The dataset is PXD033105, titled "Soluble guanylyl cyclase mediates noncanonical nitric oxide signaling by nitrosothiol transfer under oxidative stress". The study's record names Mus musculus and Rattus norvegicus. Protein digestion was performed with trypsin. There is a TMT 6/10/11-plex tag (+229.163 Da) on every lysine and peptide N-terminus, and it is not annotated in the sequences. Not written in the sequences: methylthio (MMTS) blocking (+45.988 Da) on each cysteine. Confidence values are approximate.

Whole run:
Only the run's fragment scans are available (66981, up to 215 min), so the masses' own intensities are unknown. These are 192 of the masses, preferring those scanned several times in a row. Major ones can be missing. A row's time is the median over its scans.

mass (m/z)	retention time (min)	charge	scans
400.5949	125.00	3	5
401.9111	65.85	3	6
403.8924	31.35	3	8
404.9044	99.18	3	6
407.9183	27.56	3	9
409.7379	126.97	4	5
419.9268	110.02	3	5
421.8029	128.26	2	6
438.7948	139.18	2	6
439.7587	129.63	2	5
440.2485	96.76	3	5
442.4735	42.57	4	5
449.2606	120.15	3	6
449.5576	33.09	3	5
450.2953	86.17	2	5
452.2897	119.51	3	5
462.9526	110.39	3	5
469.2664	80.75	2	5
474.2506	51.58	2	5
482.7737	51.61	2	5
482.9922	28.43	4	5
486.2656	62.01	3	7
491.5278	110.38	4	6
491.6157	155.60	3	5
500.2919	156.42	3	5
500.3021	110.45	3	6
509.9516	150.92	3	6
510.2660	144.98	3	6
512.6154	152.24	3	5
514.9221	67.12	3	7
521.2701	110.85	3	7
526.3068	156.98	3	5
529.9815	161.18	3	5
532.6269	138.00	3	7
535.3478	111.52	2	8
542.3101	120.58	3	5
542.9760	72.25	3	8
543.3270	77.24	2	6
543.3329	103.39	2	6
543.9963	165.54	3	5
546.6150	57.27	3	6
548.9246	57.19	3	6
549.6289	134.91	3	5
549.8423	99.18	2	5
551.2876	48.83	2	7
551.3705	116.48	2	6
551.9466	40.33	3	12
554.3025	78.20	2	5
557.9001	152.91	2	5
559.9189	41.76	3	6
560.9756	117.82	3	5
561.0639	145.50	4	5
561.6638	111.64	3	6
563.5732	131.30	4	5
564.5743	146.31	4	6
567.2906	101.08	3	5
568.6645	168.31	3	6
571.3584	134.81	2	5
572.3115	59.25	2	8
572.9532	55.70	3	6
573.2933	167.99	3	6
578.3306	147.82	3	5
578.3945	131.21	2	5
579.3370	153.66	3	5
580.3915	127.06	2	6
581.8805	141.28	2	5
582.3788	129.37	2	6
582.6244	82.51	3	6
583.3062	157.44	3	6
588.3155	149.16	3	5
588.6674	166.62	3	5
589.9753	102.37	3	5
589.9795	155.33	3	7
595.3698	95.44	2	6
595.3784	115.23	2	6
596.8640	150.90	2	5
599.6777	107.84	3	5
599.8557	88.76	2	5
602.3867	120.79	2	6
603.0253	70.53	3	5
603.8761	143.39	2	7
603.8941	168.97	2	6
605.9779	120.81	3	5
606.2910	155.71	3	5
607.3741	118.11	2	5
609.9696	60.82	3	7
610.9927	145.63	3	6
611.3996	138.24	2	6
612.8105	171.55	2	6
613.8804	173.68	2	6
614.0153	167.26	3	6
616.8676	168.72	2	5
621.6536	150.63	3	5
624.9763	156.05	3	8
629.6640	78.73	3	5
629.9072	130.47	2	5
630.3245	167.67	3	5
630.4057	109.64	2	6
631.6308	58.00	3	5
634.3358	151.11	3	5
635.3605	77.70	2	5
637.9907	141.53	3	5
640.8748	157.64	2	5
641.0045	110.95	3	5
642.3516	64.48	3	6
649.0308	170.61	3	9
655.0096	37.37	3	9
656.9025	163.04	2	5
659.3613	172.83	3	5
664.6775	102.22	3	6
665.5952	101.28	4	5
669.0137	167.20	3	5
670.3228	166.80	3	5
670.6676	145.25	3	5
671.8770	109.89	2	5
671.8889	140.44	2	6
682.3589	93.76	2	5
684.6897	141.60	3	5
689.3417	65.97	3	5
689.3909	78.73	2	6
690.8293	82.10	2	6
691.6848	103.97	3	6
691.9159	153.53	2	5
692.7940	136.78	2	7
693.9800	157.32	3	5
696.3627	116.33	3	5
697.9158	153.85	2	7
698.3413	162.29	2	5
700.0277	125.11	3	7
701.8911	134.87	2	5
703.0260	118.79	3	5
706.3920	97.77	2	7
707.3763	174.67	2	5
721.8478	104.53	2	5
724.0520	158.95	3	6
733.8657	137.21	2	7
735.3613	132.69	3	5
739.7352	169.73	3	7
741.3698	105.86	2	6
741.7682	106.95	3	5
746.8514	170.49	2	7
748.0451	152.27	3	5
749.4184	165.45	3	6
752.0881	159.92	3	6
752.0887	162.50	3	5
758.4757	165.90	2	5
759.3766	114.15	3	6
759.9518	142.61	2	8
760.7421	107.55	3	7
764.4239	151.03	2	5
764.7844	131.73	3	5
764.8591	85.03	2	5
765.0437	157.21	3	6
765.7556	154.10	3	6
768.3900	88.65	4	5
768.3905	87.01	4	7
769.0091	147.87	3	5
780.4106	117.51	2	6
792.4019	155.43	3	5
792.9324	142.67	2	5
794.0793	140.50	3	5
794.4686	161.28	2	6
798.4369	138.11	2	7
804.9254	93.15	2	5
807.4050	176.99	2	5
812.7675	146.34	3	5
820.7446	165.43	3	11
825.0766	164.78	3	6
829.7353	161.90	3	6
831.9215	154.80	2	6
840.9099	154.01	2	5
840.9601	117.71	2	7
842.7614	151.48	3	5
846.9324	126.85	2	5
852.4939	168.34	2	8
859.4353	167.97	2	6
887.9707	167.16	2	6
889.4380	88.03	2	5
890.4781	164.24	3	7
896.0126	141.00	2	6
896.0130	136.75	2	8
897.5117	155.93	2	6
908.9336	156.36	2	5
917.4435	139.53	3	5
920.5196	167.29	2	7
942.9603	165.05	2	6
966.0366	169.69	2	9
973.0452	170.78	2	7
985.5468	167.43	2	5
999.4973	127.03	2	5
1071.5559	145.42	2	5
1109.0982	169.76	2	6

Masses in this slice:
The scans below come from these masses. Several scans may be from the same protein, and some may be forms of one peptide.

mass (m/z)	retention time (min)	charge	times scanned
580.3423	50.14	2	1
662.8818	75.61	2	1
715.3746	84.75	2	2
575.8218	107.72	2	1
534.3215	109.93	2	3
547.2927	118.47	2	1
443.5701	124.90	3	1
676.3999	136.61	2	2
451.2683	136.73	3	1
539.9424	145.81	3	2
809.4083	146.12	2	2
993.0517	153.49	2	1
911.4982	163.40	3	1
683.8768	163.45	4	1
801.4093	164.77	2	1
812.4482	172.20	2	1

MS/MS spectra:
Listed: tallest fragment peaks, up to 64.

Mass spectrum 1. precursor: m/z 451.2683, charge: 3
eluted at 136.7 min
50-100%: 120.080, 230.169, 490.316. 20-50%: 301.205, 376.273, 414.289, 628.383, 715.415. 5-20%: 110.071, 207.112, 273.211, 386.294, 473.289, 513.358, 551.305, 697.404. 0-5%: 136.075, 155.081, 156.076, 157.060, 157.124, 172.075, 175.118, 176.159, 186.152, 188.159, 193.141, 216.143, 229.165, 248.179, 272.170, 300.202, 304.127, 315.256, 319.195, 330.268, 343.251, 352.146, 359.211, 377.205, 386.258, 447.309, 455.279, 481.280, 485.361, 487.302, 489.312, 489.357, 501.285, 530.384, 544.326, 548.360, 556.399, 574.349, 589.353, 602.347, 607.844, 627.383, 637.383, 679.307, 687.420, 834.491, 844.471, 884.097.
Putative IDs:
* ALVDSFNK [near certain, 99%]
From: Protein disulfide isomerase Creld1 (Creld1, Q4V7F2, Rattus norvegicus)
Interpreted peaks:
* 376.273 = y1 +K
* 490.316 = y2 +N
* 637.383 = y3 +F
* 319.195 = y3++
* 301.205 = b1 +A
* 414.289 = b2 +L
* 513.358 = b3 +V
* 628.383 = b4 +D
* 715.415 = b5 +S
* 473.289 = y2-NH3
* 697.404 = b5-H2O
* 844.471 = b6-H2O
* 273.211 = a1
* 386.294 = a2
* 485.361 = a3
* 687.420 = a5
* 120.080 = Imm-F
* 230.169 = intact tag

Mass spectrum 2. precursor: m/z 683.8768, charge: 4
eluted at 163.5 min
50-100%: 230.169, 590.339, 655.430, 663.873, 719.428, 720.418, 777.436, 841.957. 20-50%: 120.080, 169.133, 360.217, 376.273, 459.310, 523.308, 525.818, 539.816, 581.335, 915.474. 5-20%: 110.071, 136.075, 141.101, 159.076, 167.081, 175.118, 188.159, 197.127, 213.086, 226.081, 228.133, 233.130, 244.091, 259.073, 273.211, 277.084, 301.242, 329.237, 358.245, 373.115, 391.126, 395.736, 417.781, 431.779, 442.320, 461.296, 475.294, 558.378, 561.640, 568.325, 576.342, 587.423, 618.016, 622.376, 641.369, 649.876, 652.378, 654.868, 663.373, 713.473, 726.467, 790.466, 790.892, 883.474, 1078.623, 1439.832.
Putative IDs:
* KAGFSETFLNEM(+15.99)IAPVM(+15.99)K [near certain, 99%]
From: Prenylcysteine oxidase 1 (Pcyox1, Q99ML5, Rattus norvegicus)
Interpreted peaks:
* 376.273 = y1 +K
* 523.308 = y2 +M(+15.99)
* 622.376 = y3 +V
* 719.428 = y4 +P
* 360.217 = y4++
* 790.466 = y5 +A
* 395.736 = y5++
* 587.423 = b1 +K
* 358.245 = b3++ +AG
* 431.779 = b4++ +F
* 475.294 = b5++ +S
* 1078.623 = b6 +E
* 539.816 = b6++
* 590.339 = b7++ +T
* 663.873 = b8++ +F
* 1439.832 = b9 +L
* 720.418 = b9++
* 777.436 = b10++ +N
* 841.957 = b11++ +E
* 915.474 = b12++ +M(+15.99)
* 459.310 = y2-CH4SO
* 558.378 = y3-CH4SO
* 655.430 = y4-CH4SO
* 726.467 = y5-CH4SO
* 581.335 = b7-H2O++
* 654.868 = b8-H2O++
* 169.133 = internal PV-CO
* 197.127 = internal PV
* 226.081 = internal NE-H2O
* 228.133 = internal LN
* 244.091 = internal NE
* 259.073 = internal EM(+15.99)-H2O
* 277.084 = internal EM(+15.99)
* 373.115 = internal NEM(+15.99)-H2O
* 391.126 = internal NEM(+15.99)
* 120.080 = Imm-F
* 230.169 = intact tag

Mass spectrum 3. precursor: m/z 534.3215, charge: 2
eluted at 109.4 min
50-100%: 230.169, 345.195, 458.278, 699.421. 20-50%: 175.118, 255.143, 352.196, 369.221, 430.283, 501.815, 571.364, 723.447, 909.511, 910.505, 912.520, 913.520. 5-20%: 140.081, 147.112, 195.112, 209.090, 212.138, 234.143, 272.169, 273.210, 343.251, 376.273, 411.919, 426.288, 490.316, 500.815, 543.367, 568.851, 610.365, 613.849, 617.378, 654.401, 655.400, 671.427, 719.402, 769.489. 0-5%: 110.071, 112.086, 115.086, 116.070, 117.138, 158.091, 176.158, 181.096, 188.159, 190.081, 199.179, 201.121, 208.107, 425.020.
Putative IDs:
* DLLQPPR [near certain, 99%]
From: Protein O-glucosyltransferase 3 (Poglut3, Q566E5, Rattus norvegicus)
Interpreted peaks:
* 175.118 = y1 +R
* 272.169 = y2 +P
* 369.221 = y3 +P
* 610.365 = y5 +LQ
* 723.447 = y6 +L
* 345.195 = b1 +D
* 458.278 = b2 +L
* 571.364 = b3 +L
* 699.421 = b4 +Q
* 158.091 = y1-NH3
* 255.143 = y2-NH3
* 352.196 = y3-NH3
* 430.283 = a2
* 543.367 = a3
* 671.427 = a4
* 195.112 = internal PP
* 112.086 = Imm-R-NH3
* 230.169 = intact tag

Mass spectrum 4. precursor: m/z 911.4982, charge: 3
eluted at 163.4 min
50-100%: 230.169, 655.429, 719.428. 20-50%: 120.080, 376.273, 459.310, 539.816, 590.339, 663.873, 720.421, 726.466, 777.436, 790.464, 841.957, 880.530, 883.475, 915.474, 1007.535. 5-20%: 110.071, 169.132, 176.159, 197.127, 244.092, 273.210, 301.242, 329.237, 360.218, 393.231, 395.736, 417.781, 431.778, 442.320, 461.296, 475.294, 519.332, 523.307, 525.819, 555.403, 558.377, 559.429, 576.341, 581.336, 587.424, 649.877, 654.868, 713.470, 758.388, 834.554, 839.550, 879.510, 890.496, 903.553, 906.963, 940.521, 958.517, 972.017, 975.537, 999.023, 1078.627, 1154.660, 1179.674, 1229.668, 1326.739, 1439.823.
Same neutral mass as scan 2, in a different charge state and at about the same time. The peaks in common include scan 2's b11++, b12++, y1, y2, y4, y4++, y5 and y5++.
Putative IDs:
* KAGFSETFLNEM(+15.99)IAPVM(+15.99)K [near certain, 99%]
From: Prenylcysteine oxidase 1 (Pcyox1, Q99ML5, Rattus norvegicus)
Interpreted peaks:
* 376.273 = y1 +K
* 523.307 = y2 +M(+15.99)
* 719.428 = y4 +PV
* 360.218 = y4++
* 790.464 = y5 +A
* 395.736 = y5++
* 903.553 = y6 +I
* 587.424 = b1 +K
* 431.778 = b4++ +AGF
* 475.294 = b5++ +S
* 1078.627 = b6 +E
* 539.816 = b6++
* 1179.674 = b7 +T
* 590.339 = b7++
* 1326.739 = b8 +F
* 663.873 = b8++
* 1439.823 = b9 +L
* 720.421 = b9++
* 777.436 = b10++ +N
* 841.957 = b11++ +E
* 915.474 = b12++ +M(+15.99)
* 972.017 = b13++ +I
* 1007.535 = b14++ +A
* 459.310 = y2-CH4SO
* 558.377 = y3-CH4SO
* 655.429 = y4-CH4SO
* 726.466 = y5-CH4SO
* 839.550 = y6-CH4SO
* 1229.668 = y9-CH4SO
* 581.336 = b7-H2O++
* 654.868 = b8-H2O++
* 906.963 = b12-NH3++
* 999.023 = b14-NH3++
* 559.429 = a1
* 169.132 = internal PV-CO
* 197.127 = internal PV
* 244.092 = internal NE
* 120.080 = Imm-F
* 230.169 = intact tag

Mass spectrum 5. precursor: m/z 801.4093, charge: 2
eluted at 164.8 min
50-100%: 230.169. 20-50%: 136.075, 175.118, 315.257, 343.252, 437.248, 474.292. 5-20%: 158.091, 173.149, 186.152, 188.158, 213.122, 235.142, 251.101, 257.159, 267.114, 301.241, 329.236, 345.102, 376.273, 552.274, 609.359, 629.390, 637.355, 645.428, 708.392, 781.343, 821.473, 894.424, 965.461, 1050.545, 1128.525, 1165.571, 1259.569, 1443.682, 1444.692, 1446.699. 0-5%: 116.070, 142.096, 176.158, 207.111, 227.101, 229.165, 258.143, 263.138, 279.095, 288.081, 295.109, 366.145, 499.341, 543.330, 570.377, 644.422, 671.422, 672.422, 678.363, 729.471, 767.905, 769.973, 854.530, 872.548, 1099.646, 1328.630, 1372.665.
Putative IDs:
* LMYAIGGDDYVR [near certain, 99%]
From: Prenylcysteine oxidase 1 (Pcyox1, Q99ML5, Rattus norvegicus)
Interpreted peaks:
* 175.118 = y1 +R
* 437.248 = y3 +YV
* 552.274 = y4 +D
* 781.343 = y7 +GGD
* 894.424 = y8 +I
* 965.461 = y9 +A
* 1128.525 = y10 +Y
* 1259.569 = y11 +M
* 343.252 = b1 +L
* 474.292 = b2 +M
* 637.355 = b3 +Y
* 708.392 = b4 +A
* 821.473 = b5 +I
* 1050.545 = b8 +GGD
* 1165.571 = b9 +D
* 1328.630 = b10 +Y
* 158.091 = y1-NH3
* 257.159 = y2-NH3
* 315.257 = a1
* 609.359 = a3
* 235.142 = internal YV-CO
* 251.101 = internal DY-CO
* 263.138 = internal YV
* 267.114 = internal MY-CO
* 279.095 = internal DY
* 288.081 = internal GDD
* 295.109 = internal MY
* 345.102 = internal GGDD
* 366.145 = internal MYA
* 136.075 = Imm-Y
* 230.169 = intact tag

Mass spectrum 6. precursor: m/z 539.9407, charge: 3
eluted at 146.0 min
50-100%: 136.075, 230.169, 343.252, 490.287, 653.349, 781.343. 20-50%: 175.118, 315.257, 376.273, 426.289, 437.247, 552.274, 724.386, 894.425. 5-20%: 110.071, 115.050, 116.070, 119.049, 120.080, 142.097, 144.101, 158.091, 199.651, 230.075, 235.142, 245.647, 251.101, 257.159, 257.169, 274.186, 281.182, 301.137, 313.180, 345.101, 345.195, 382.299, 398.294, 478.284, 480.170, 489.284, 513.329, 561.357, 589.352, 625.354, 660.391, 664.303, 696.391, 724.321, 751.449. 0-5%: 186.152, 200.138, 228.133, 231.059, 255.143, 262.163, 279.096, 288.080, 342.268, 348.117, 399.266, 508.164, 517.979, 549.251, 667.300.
Against scan 5, the neutral mass is about 16.00 Da heavier. Recurring here: that scan's b1, y1, y3, y4, y7 and y8. Moved by the same mass: scan 5's b2 to 490.287, b3 to 653.349, b4 to 724.386.
Putative IDs:
* LM(+15.99)YAIGGDDYVR [near certain, 99%]
From: Prenylcysteine oxidase 1 (Pcyox1, Q99ML5, Rattus norvegicus)
Interpreted peaks:
* 175.118 = y1 +R
* 274.186 = y2 +V
* 437.247 = y3 +Y
* 552.274 = y4 +D
* 667.300 = y5 +D
* 724.321 = y6 +G
* 781.343 = y7 +G
* 894.425 = y8 +I
* 343.252 = b1 +L
* 490.287 = b2 +M(+15.99)
* 653.349 = b3 +Y
* 724.386 = b4 +A
* 158.091 = y1-NH3
* 257.159 = y2-NH3
* 426.289 = b2-CH4SO
* 589.352 = b3-CH4SO
* 660.391 = b4-CH4SO
* 315.257 = a1
* 625.354 = a3
* 696.391 = a4
* 115.050 = internal GG
* 228.133 = internal IGG
* 230.075 = internal GGD
* 231.059 = internal DD
* 251.101 = internal DY-CO
* 279.096 = internal DY
* 288.080 = internal GDD
* 345.101 = internal GGDD
* 136.075 = Imm-Y
* 230.169 = intact tag

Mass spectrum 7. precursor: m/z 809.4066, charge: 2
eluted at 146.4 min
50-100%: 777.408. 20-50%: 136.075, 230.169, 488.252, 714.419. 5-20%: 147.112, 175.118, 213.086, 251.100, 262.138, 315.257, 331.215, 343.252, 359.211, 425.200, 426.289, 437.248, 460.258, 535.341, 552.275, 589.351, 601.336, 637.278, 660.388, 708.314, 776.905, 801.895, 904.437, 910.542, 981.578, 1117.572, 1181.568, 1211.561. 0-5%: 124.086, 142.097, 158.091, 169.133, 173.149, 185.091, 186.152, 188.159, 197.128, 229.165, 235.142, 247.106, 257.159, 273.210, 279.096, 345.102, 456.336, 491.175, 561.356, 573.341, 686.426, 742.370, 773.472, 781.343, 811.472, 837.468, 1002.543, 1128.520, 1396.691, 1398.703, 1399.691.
Same neutral mass as scan 6, at another charge and at about the same time. Shared peaks include that scan's b1, y1, y3, y4 and y7.
Putative IDs:
* LM(+15.99)YAIGGDDYVR [near certain, 99%]
From: Prenylcysteine oxidase 1 (Pcyox1, Q99ML5, Rattus norvegicus)
Interpreted peaks:
* 175.118 = y1 +R
* 437.248 = y3 +YV
* 552.275 = y4 +D
* 781.343 = y7 +GGD
* 1128.520 = y10 +YAI
* 343.252 = b1 +L
* 837.468 = b5
* 1181.568 = b9
* 158.091 = y1-NH3
* 257.159 = y2-NH3
* 1211.561 = y11-CH4SO
* 426.289 = b2-CH4SO
* 589.351 = b3-CH4SO
* 660.388 = b4-CH4SO
* 773.472 = b5-CH4SO
* 1002.543 = b8-CH4SO
* 1117.572 = b9-CH4SO
* 315.257 = a1
* 777.408 = prec-CH4SO++
* 345.102 = internal GGDD
* 136.075 = Imm-Y
* 230.169 = intact tag

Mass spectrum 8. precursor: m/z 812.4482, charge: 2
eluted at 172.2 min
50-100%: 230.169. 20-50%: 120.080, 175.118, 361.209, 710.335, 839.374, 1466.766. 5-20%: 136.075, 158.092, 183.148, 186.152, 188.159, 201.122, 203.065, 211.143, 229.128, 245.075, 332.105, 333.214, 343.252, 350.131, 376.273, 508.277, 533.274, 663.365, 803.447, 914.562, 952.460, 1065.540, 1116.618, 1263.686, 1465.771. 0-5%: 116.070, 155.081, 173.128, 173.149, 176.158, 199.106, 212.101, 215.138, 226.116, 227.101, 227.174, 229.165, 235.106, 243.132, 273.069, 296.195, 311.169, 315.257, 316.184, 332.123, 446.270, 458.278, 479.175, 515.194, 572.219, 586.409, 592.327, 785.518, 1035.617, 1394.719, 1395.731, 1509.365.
Putative IDs:
* MFSDEILLSLAR [near certain, 99%]
From: Protein O-glucosyltransferase 3 (Poglut3, Q566E5, Rattus norvegicus)
Interpreted peaks:
* 175.118 = y1 +R
* 446.270 = y4 +SLA
* 785.518 = y7 +ILL
* 914.562 = y8 +E
* 1116.618 = y10 +SD
* 1263.686 = y11 +F
* 361.209 = b1 +M
* 508.277 = b2 +F
* 710.335 = b4 +SD
* 839.374 = b5 +E
* 952.460 = b6 +I
* 1065.540 = b7 +L
* 158.092 = y1-NH3
* 229.128 = y2-NH3
* 333.214 = a1
* 803.447 = prec-H2O++
* 173.128 = internal LS-CO
* 201.122 = internal LS
* 203.065 = internal SD
* 215.138 = internal EI-CO
* 227.174 = internal IL
* 235.106 = internal FS
* 243.132 = internal EI
* 245.075 = internal DE
* 332.105 = internal SDE
* 332.123 = internal FSD-H2O
* 350.131 = internal FSD
* 479.175 = internal FSDE
* 120.080 = Imm-F
* 230.169 = intact tag

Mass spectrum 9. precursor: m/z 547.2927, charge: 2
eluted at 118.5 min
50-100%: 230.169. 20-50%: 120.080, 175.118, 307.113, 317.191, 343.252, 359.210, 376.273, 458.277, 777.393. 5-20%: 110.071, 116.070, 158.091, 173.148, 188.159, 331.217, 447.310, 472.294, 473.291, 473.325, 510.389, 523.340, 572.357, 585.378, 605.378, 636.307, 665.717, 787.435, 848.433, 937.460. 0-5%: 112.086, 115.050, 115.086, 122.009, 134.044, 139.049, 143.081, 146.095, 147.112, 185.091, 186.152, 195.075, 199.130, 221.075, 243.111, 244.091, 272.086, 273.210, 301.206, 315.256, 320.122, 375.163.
Putative IDs:
* IDFGDAAR [very likely, 95%]
From: Guanine nucleotide-binding protein G(i) subunit alpha-1 (Gnai1, P10824, Rattus norvegicus)
Interpreted peaks:
* 175.118 = y1 +R
* 317.191 = y3 +AA
* 636.307 = y6 +FGD
* 343.252 = b1 +I
* 458.277 = b2 +D
* 777.393 = b5 +FGD
* 848.433 = b6 +A
* 158.091 = y1-NH3
* 315.256 = a1
* 244.091 = internal GDA
* 320.122 = internal DFG
* 112.086 = Imm-R-NH3
* 120.080 = Imm-F
* 230.169 = intact tag

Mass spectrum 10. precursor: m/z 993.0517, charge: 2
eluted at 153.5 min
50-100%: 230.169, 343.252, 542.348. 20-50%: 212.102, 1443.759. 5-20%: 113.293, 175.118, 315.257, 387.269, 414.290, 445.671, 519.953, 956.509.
Putative IDs:
* IAQPNYIPTQQDVLR [very likely, 90%]
From: Guanine nucleotide-binding protein G(i) subunit alpha-1 (Gnai1, P10824, Rattus norvegicus)
Interpreted peaks:
* 175.118 = y1 +R
* 387.269 = y3 +VL
* 956.509 = y8
* 1443.759 = y12
* 343.252 = b1 +I
* 414.290 = b2 +A
* 542.348 = b3 +Q
* 315.257 = a1
* 212.102 = internal PN
* 230.169 = intact tag

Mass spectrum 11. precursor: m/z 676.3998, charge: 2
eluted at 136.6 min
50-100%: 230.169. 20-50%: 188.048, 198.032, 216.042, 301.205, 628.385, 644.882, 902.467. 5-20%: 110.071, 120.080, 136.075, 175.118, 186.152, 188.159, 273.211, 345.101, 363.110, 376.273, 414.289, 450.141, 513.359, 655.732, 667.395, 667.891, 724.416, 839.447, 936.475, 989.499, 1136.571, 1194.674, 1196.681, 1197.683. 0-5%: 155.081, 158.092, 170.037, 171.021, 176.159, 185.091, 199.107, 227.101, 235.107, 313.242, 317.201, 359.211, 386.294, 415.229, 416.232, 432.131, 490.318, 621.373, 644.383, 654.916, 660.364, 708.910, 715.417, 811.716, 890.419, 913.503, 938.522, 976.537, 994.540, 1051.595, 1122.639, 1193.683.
Same neutral mass as scan 1, in a different charge state and at about the same time. Recurring here: scan 1's b1, b2, b3, b4, b5, y1 and y2.
Putative IDs:
* ALVDSFNK [near certain, 99%]
From: Protein disulfide isomerase Creld1 (Creld1, Q4V7F2, Rattus norvegicus)
Interpreted peaks:
* 376.273 = y1 +K
* 490.318 = y2 +N
* 724.416 = y4 +SF
* 839.447 = y5 +D
* 938.522 = y6 +V
* 1051.595 = y7 +L
* 301.205 = b1 +A
* 414.289 = b2 +L
* 513.359 = b3 +V
* 628.385 = b4 +D
* 715.417 = b5 +S
* 976.537 = b7 +FN
* 273.211 = a1
* 386.294 = a2
* 667.395 = prec-H2O++
* 667.891 = prec-NH3++
* 120.080 = Imm-F
* 230.169 = intact tag

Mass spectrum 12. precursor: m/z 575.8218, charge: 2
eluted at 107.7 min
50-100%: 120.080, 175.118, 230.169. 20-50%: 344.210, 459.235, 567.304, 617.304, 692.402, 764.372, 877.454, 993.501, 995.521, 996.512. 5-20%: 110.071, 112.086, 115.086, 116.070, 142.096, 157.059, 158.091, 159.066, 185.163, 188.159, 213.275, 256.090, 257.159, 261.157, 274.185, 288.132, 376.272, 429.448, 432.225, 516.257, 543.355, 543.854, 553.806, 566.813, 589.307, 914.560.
Putative IDs:
* NDGTFLVR [near certain, 99%]
From: Protein O-glucosyltransferase 3 (Poglut3, Q566E5, Rattus norvegicus)
Interpreted peaks:
* 175.118 = y1 +R
* 274.185 = y2 +V
* 692.402 = y6
* 344.210 = b1 +N
* 459.235 = b2 +D
* 516.257 = b3 +G
* 617.304 = b4 +T
* 764.372 = b5 +F
* 877.454 = b6 +L
* 158.091 = y1-NH3
* 257.159 = y2-NH3
* 589.307 = a4
* 566.813 = prec-H2O++
* 567.304 = prec-NH3++
* 261.157 = internal FL
* 112.086 = Imm-R-NH3
* 120.080 = Imm-F
* 230.169 = intact tag

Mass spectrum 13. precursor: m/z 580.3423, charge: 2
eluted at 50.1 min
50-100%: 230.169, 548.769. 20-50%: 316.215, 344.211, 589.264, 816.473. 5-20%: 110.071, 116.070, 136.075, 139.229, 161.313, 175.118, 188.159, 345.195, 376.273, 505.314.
Putative IDs: unidentified

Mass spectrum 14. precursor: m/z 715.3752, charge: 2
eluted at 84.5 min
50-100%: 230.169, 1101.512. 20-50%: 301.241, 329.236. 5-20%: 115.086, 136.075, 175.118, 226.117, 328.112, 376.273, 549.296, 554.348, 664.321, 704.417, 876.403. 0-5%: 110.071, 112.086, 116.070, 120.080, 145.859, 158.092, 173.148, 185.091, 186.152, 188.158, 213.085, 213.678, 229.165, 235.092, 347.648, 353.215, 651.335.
Putative IDs:
* VPQPDDSTSVR [near certain, 99%]
From: Protein O-glucosyltransferase 3 (Poglut3, Q566E5, Rattus norvegicus)
Interpreted peaks:
* 175.118 = y1 +R
* 549.296 = y5
* 664.321 = y6 +D
* 876.403 = y8 +PD
* 1101.512 = y10 +PQ
* 329.236 = b1 +V
* 554.348 = b3 +PQ
* 158.092 = y1-NH3
* 301.241 = a1
* 185.091 = internal PD-CO
* 213.085 = internal PD
* 226.117 = internal PQ
* 328.112 = internal PDD
* 112.086 = Imm-R-NH3
* 230.169 = intact tag

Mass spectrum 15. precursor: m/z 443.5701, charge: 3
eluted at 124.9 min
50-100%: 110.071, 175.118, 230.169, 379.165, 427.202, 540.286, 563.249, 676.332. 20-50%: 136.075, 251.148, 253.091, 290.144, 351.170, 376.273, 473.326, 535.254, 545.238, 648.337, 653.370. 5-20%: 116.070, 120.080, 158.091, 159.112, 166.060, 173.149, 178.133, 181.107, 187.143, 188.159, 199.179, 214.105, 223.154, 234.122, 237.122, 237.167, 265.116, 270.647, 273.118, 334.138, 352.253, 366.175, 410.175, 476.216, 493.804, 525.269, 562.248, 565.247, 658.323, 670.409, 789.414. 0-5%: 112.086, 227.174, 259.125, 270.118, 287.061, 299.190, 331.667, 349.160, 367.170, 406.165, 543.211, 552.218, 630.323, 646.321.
Putative IDs:
* CPSIILHDR [near certain, 99%]
From: Prenylcysteine oxidase 1 (Pcyox1, Q99ML5, Rattus norvegicus)
Interpreted peaks:
* 175.118 = y1 +R
* 290.144 = y2 +D
* 427.202 = y3 +H
* 214.105 = y3++
* 540.286 = y4 +L
* 270.647 = y4++
* 653.370 = y5 +I
* 379.165 = b1 +C
* 476.216 = b2 +P
* 563.249 = b3 +S
* 676.332 = b4 +I
* 789.414 = b5 +I
* 158.091 = y1-NH3
* 273.118 = y2-NH3
* 410.175 = y3-NH3
* 545.238 = b3-H2O
* 658.323 = b4-H2O
* 351.170 = a1
* 535.254 = a3
* 648.337 = a4
* 199.179 = internal II-CO
* 223.154 = internal LH-CO
* 227.174 = internal II
* 251.148 = internal LH
* 253.091 = internal HD
* 366.175 = internal LHD
* 110.071 = Imm-H
* 112.086 = Imm-R-NH3
* 230.169 = intact tag

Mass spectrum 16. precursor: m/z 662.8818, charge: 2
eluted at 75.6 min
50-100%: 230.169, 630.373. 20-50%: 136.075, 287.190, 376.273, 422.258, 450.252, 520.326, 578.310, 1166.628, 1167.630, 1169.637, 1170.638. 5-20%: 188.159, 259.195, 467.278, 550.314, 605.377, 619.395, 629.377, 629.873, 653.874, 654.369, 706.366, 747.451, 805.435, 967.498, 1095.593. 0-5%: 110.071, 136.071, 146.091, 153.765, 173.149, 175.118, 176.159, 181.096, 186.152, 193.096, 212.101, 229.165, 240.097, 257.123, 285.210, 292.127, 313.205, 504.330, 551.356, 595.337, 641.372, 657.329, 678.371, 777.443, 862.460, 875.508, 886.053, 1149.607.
Putative IDs:
* GYQQVGSK [near certain, 99%]
From: Protein disulfide isomerase Creld1 (Creld1, Q4V7F2, Rattus norvegicus)
Interpreted peaks:
* 376.273 = y1 +K
* 520.326 = y3 +GS
* 619.395 = y4 +V
* 747.451 = y5 +Q
* 875.508 = y6 +Q
* 287.190 = b1 +G
* 450.252 = b2 +Y
* 578.310 = b3 +Q
* 706.366 = b4 +Q
* 805.435 = b5 +V
* 862.460 = b6 +G
* 259.195 = a1
* 422.258 = a2
* 550.314 = a3
* 678.371 = a4
* 777.443 = a5
* 653.874 = prec-H2O++
* 654.369 = prec-NH3++
* 257.123 = internal QQ
* 292.127 = internal YQ
* 136.075 = Imm-Y
* 230.169 = intact tag

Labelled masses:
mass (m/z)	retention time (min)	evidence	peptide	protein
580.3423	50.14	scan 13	unknown	-
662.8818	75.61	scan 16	GYQQVGSK	Creld1
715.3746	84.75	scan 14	VPQPDDSTSVR	Poglut3
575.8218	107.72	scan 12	NDGTFLVR	Poglut3
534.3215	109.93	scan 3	DLLQPPR	Poglut3
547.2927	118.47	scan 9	IDFGDAAR	Gnai1
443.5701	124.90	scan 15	CPSIILHDR	Pcyox1
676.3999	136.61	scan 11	ALVDSFNK	Creld1
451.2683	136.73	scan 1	ALVDSFNK	Creld1
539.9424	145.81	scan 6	LM(+15.99)YAIGGDDYVR	Pcyox1
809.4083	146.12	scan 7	LM(+15.99)YAIGGDDYVR	Pcyox1
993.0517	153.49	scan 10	IAQPNYIPTQQDVLR	Gnai1
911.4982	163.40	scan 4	KAGFSETFLNEM(+15.99)IAPVM(+15.99)K	Pcyox1
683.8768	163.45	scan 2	KAGFSETFLNEM(+15.99)IAPVM(+15.99)K	Pcyox1
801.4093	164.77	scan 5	LMYAIGGDDYVR	Pcyox1
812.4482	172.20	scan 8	MFSDEILLSLAR	Poglut3

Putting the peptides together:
- Scans 1, 11 and 16: 2 peptides of Protein disulfide isomerase Creld1 (Creld1, Q4V7F2, Rattus norvegicus). These scans cover residues 51-58 and 295-302 of its 420 residues.
- Scans 2, 4, 5, 6, 7 and 15: 3 peptides of Prenylcysteine oxidase 1 (Pcyox1, Q99ML5, Rattus norvegicus). These scans cover residues 182-193, 205-222 and 444-452 of its 504 residues.
- Scans 3, 8, 12 and 14: 4 peptides of Protein O-glucosyltransferase 3 (Poglut3, Q566E5, Rattus norvegicus). These scans cover residues 96-103, 217-228, 451-457 and 486-496 of its 508 residues.
- Scans 9 and 10: 2 peptides of Guanine nucleotide-binding protein G(i) subunit alpha-1 (Gnai1, P10824, Rattus norvegicus). These scans cover residues 93-100 and 162-176 of its 354 residues.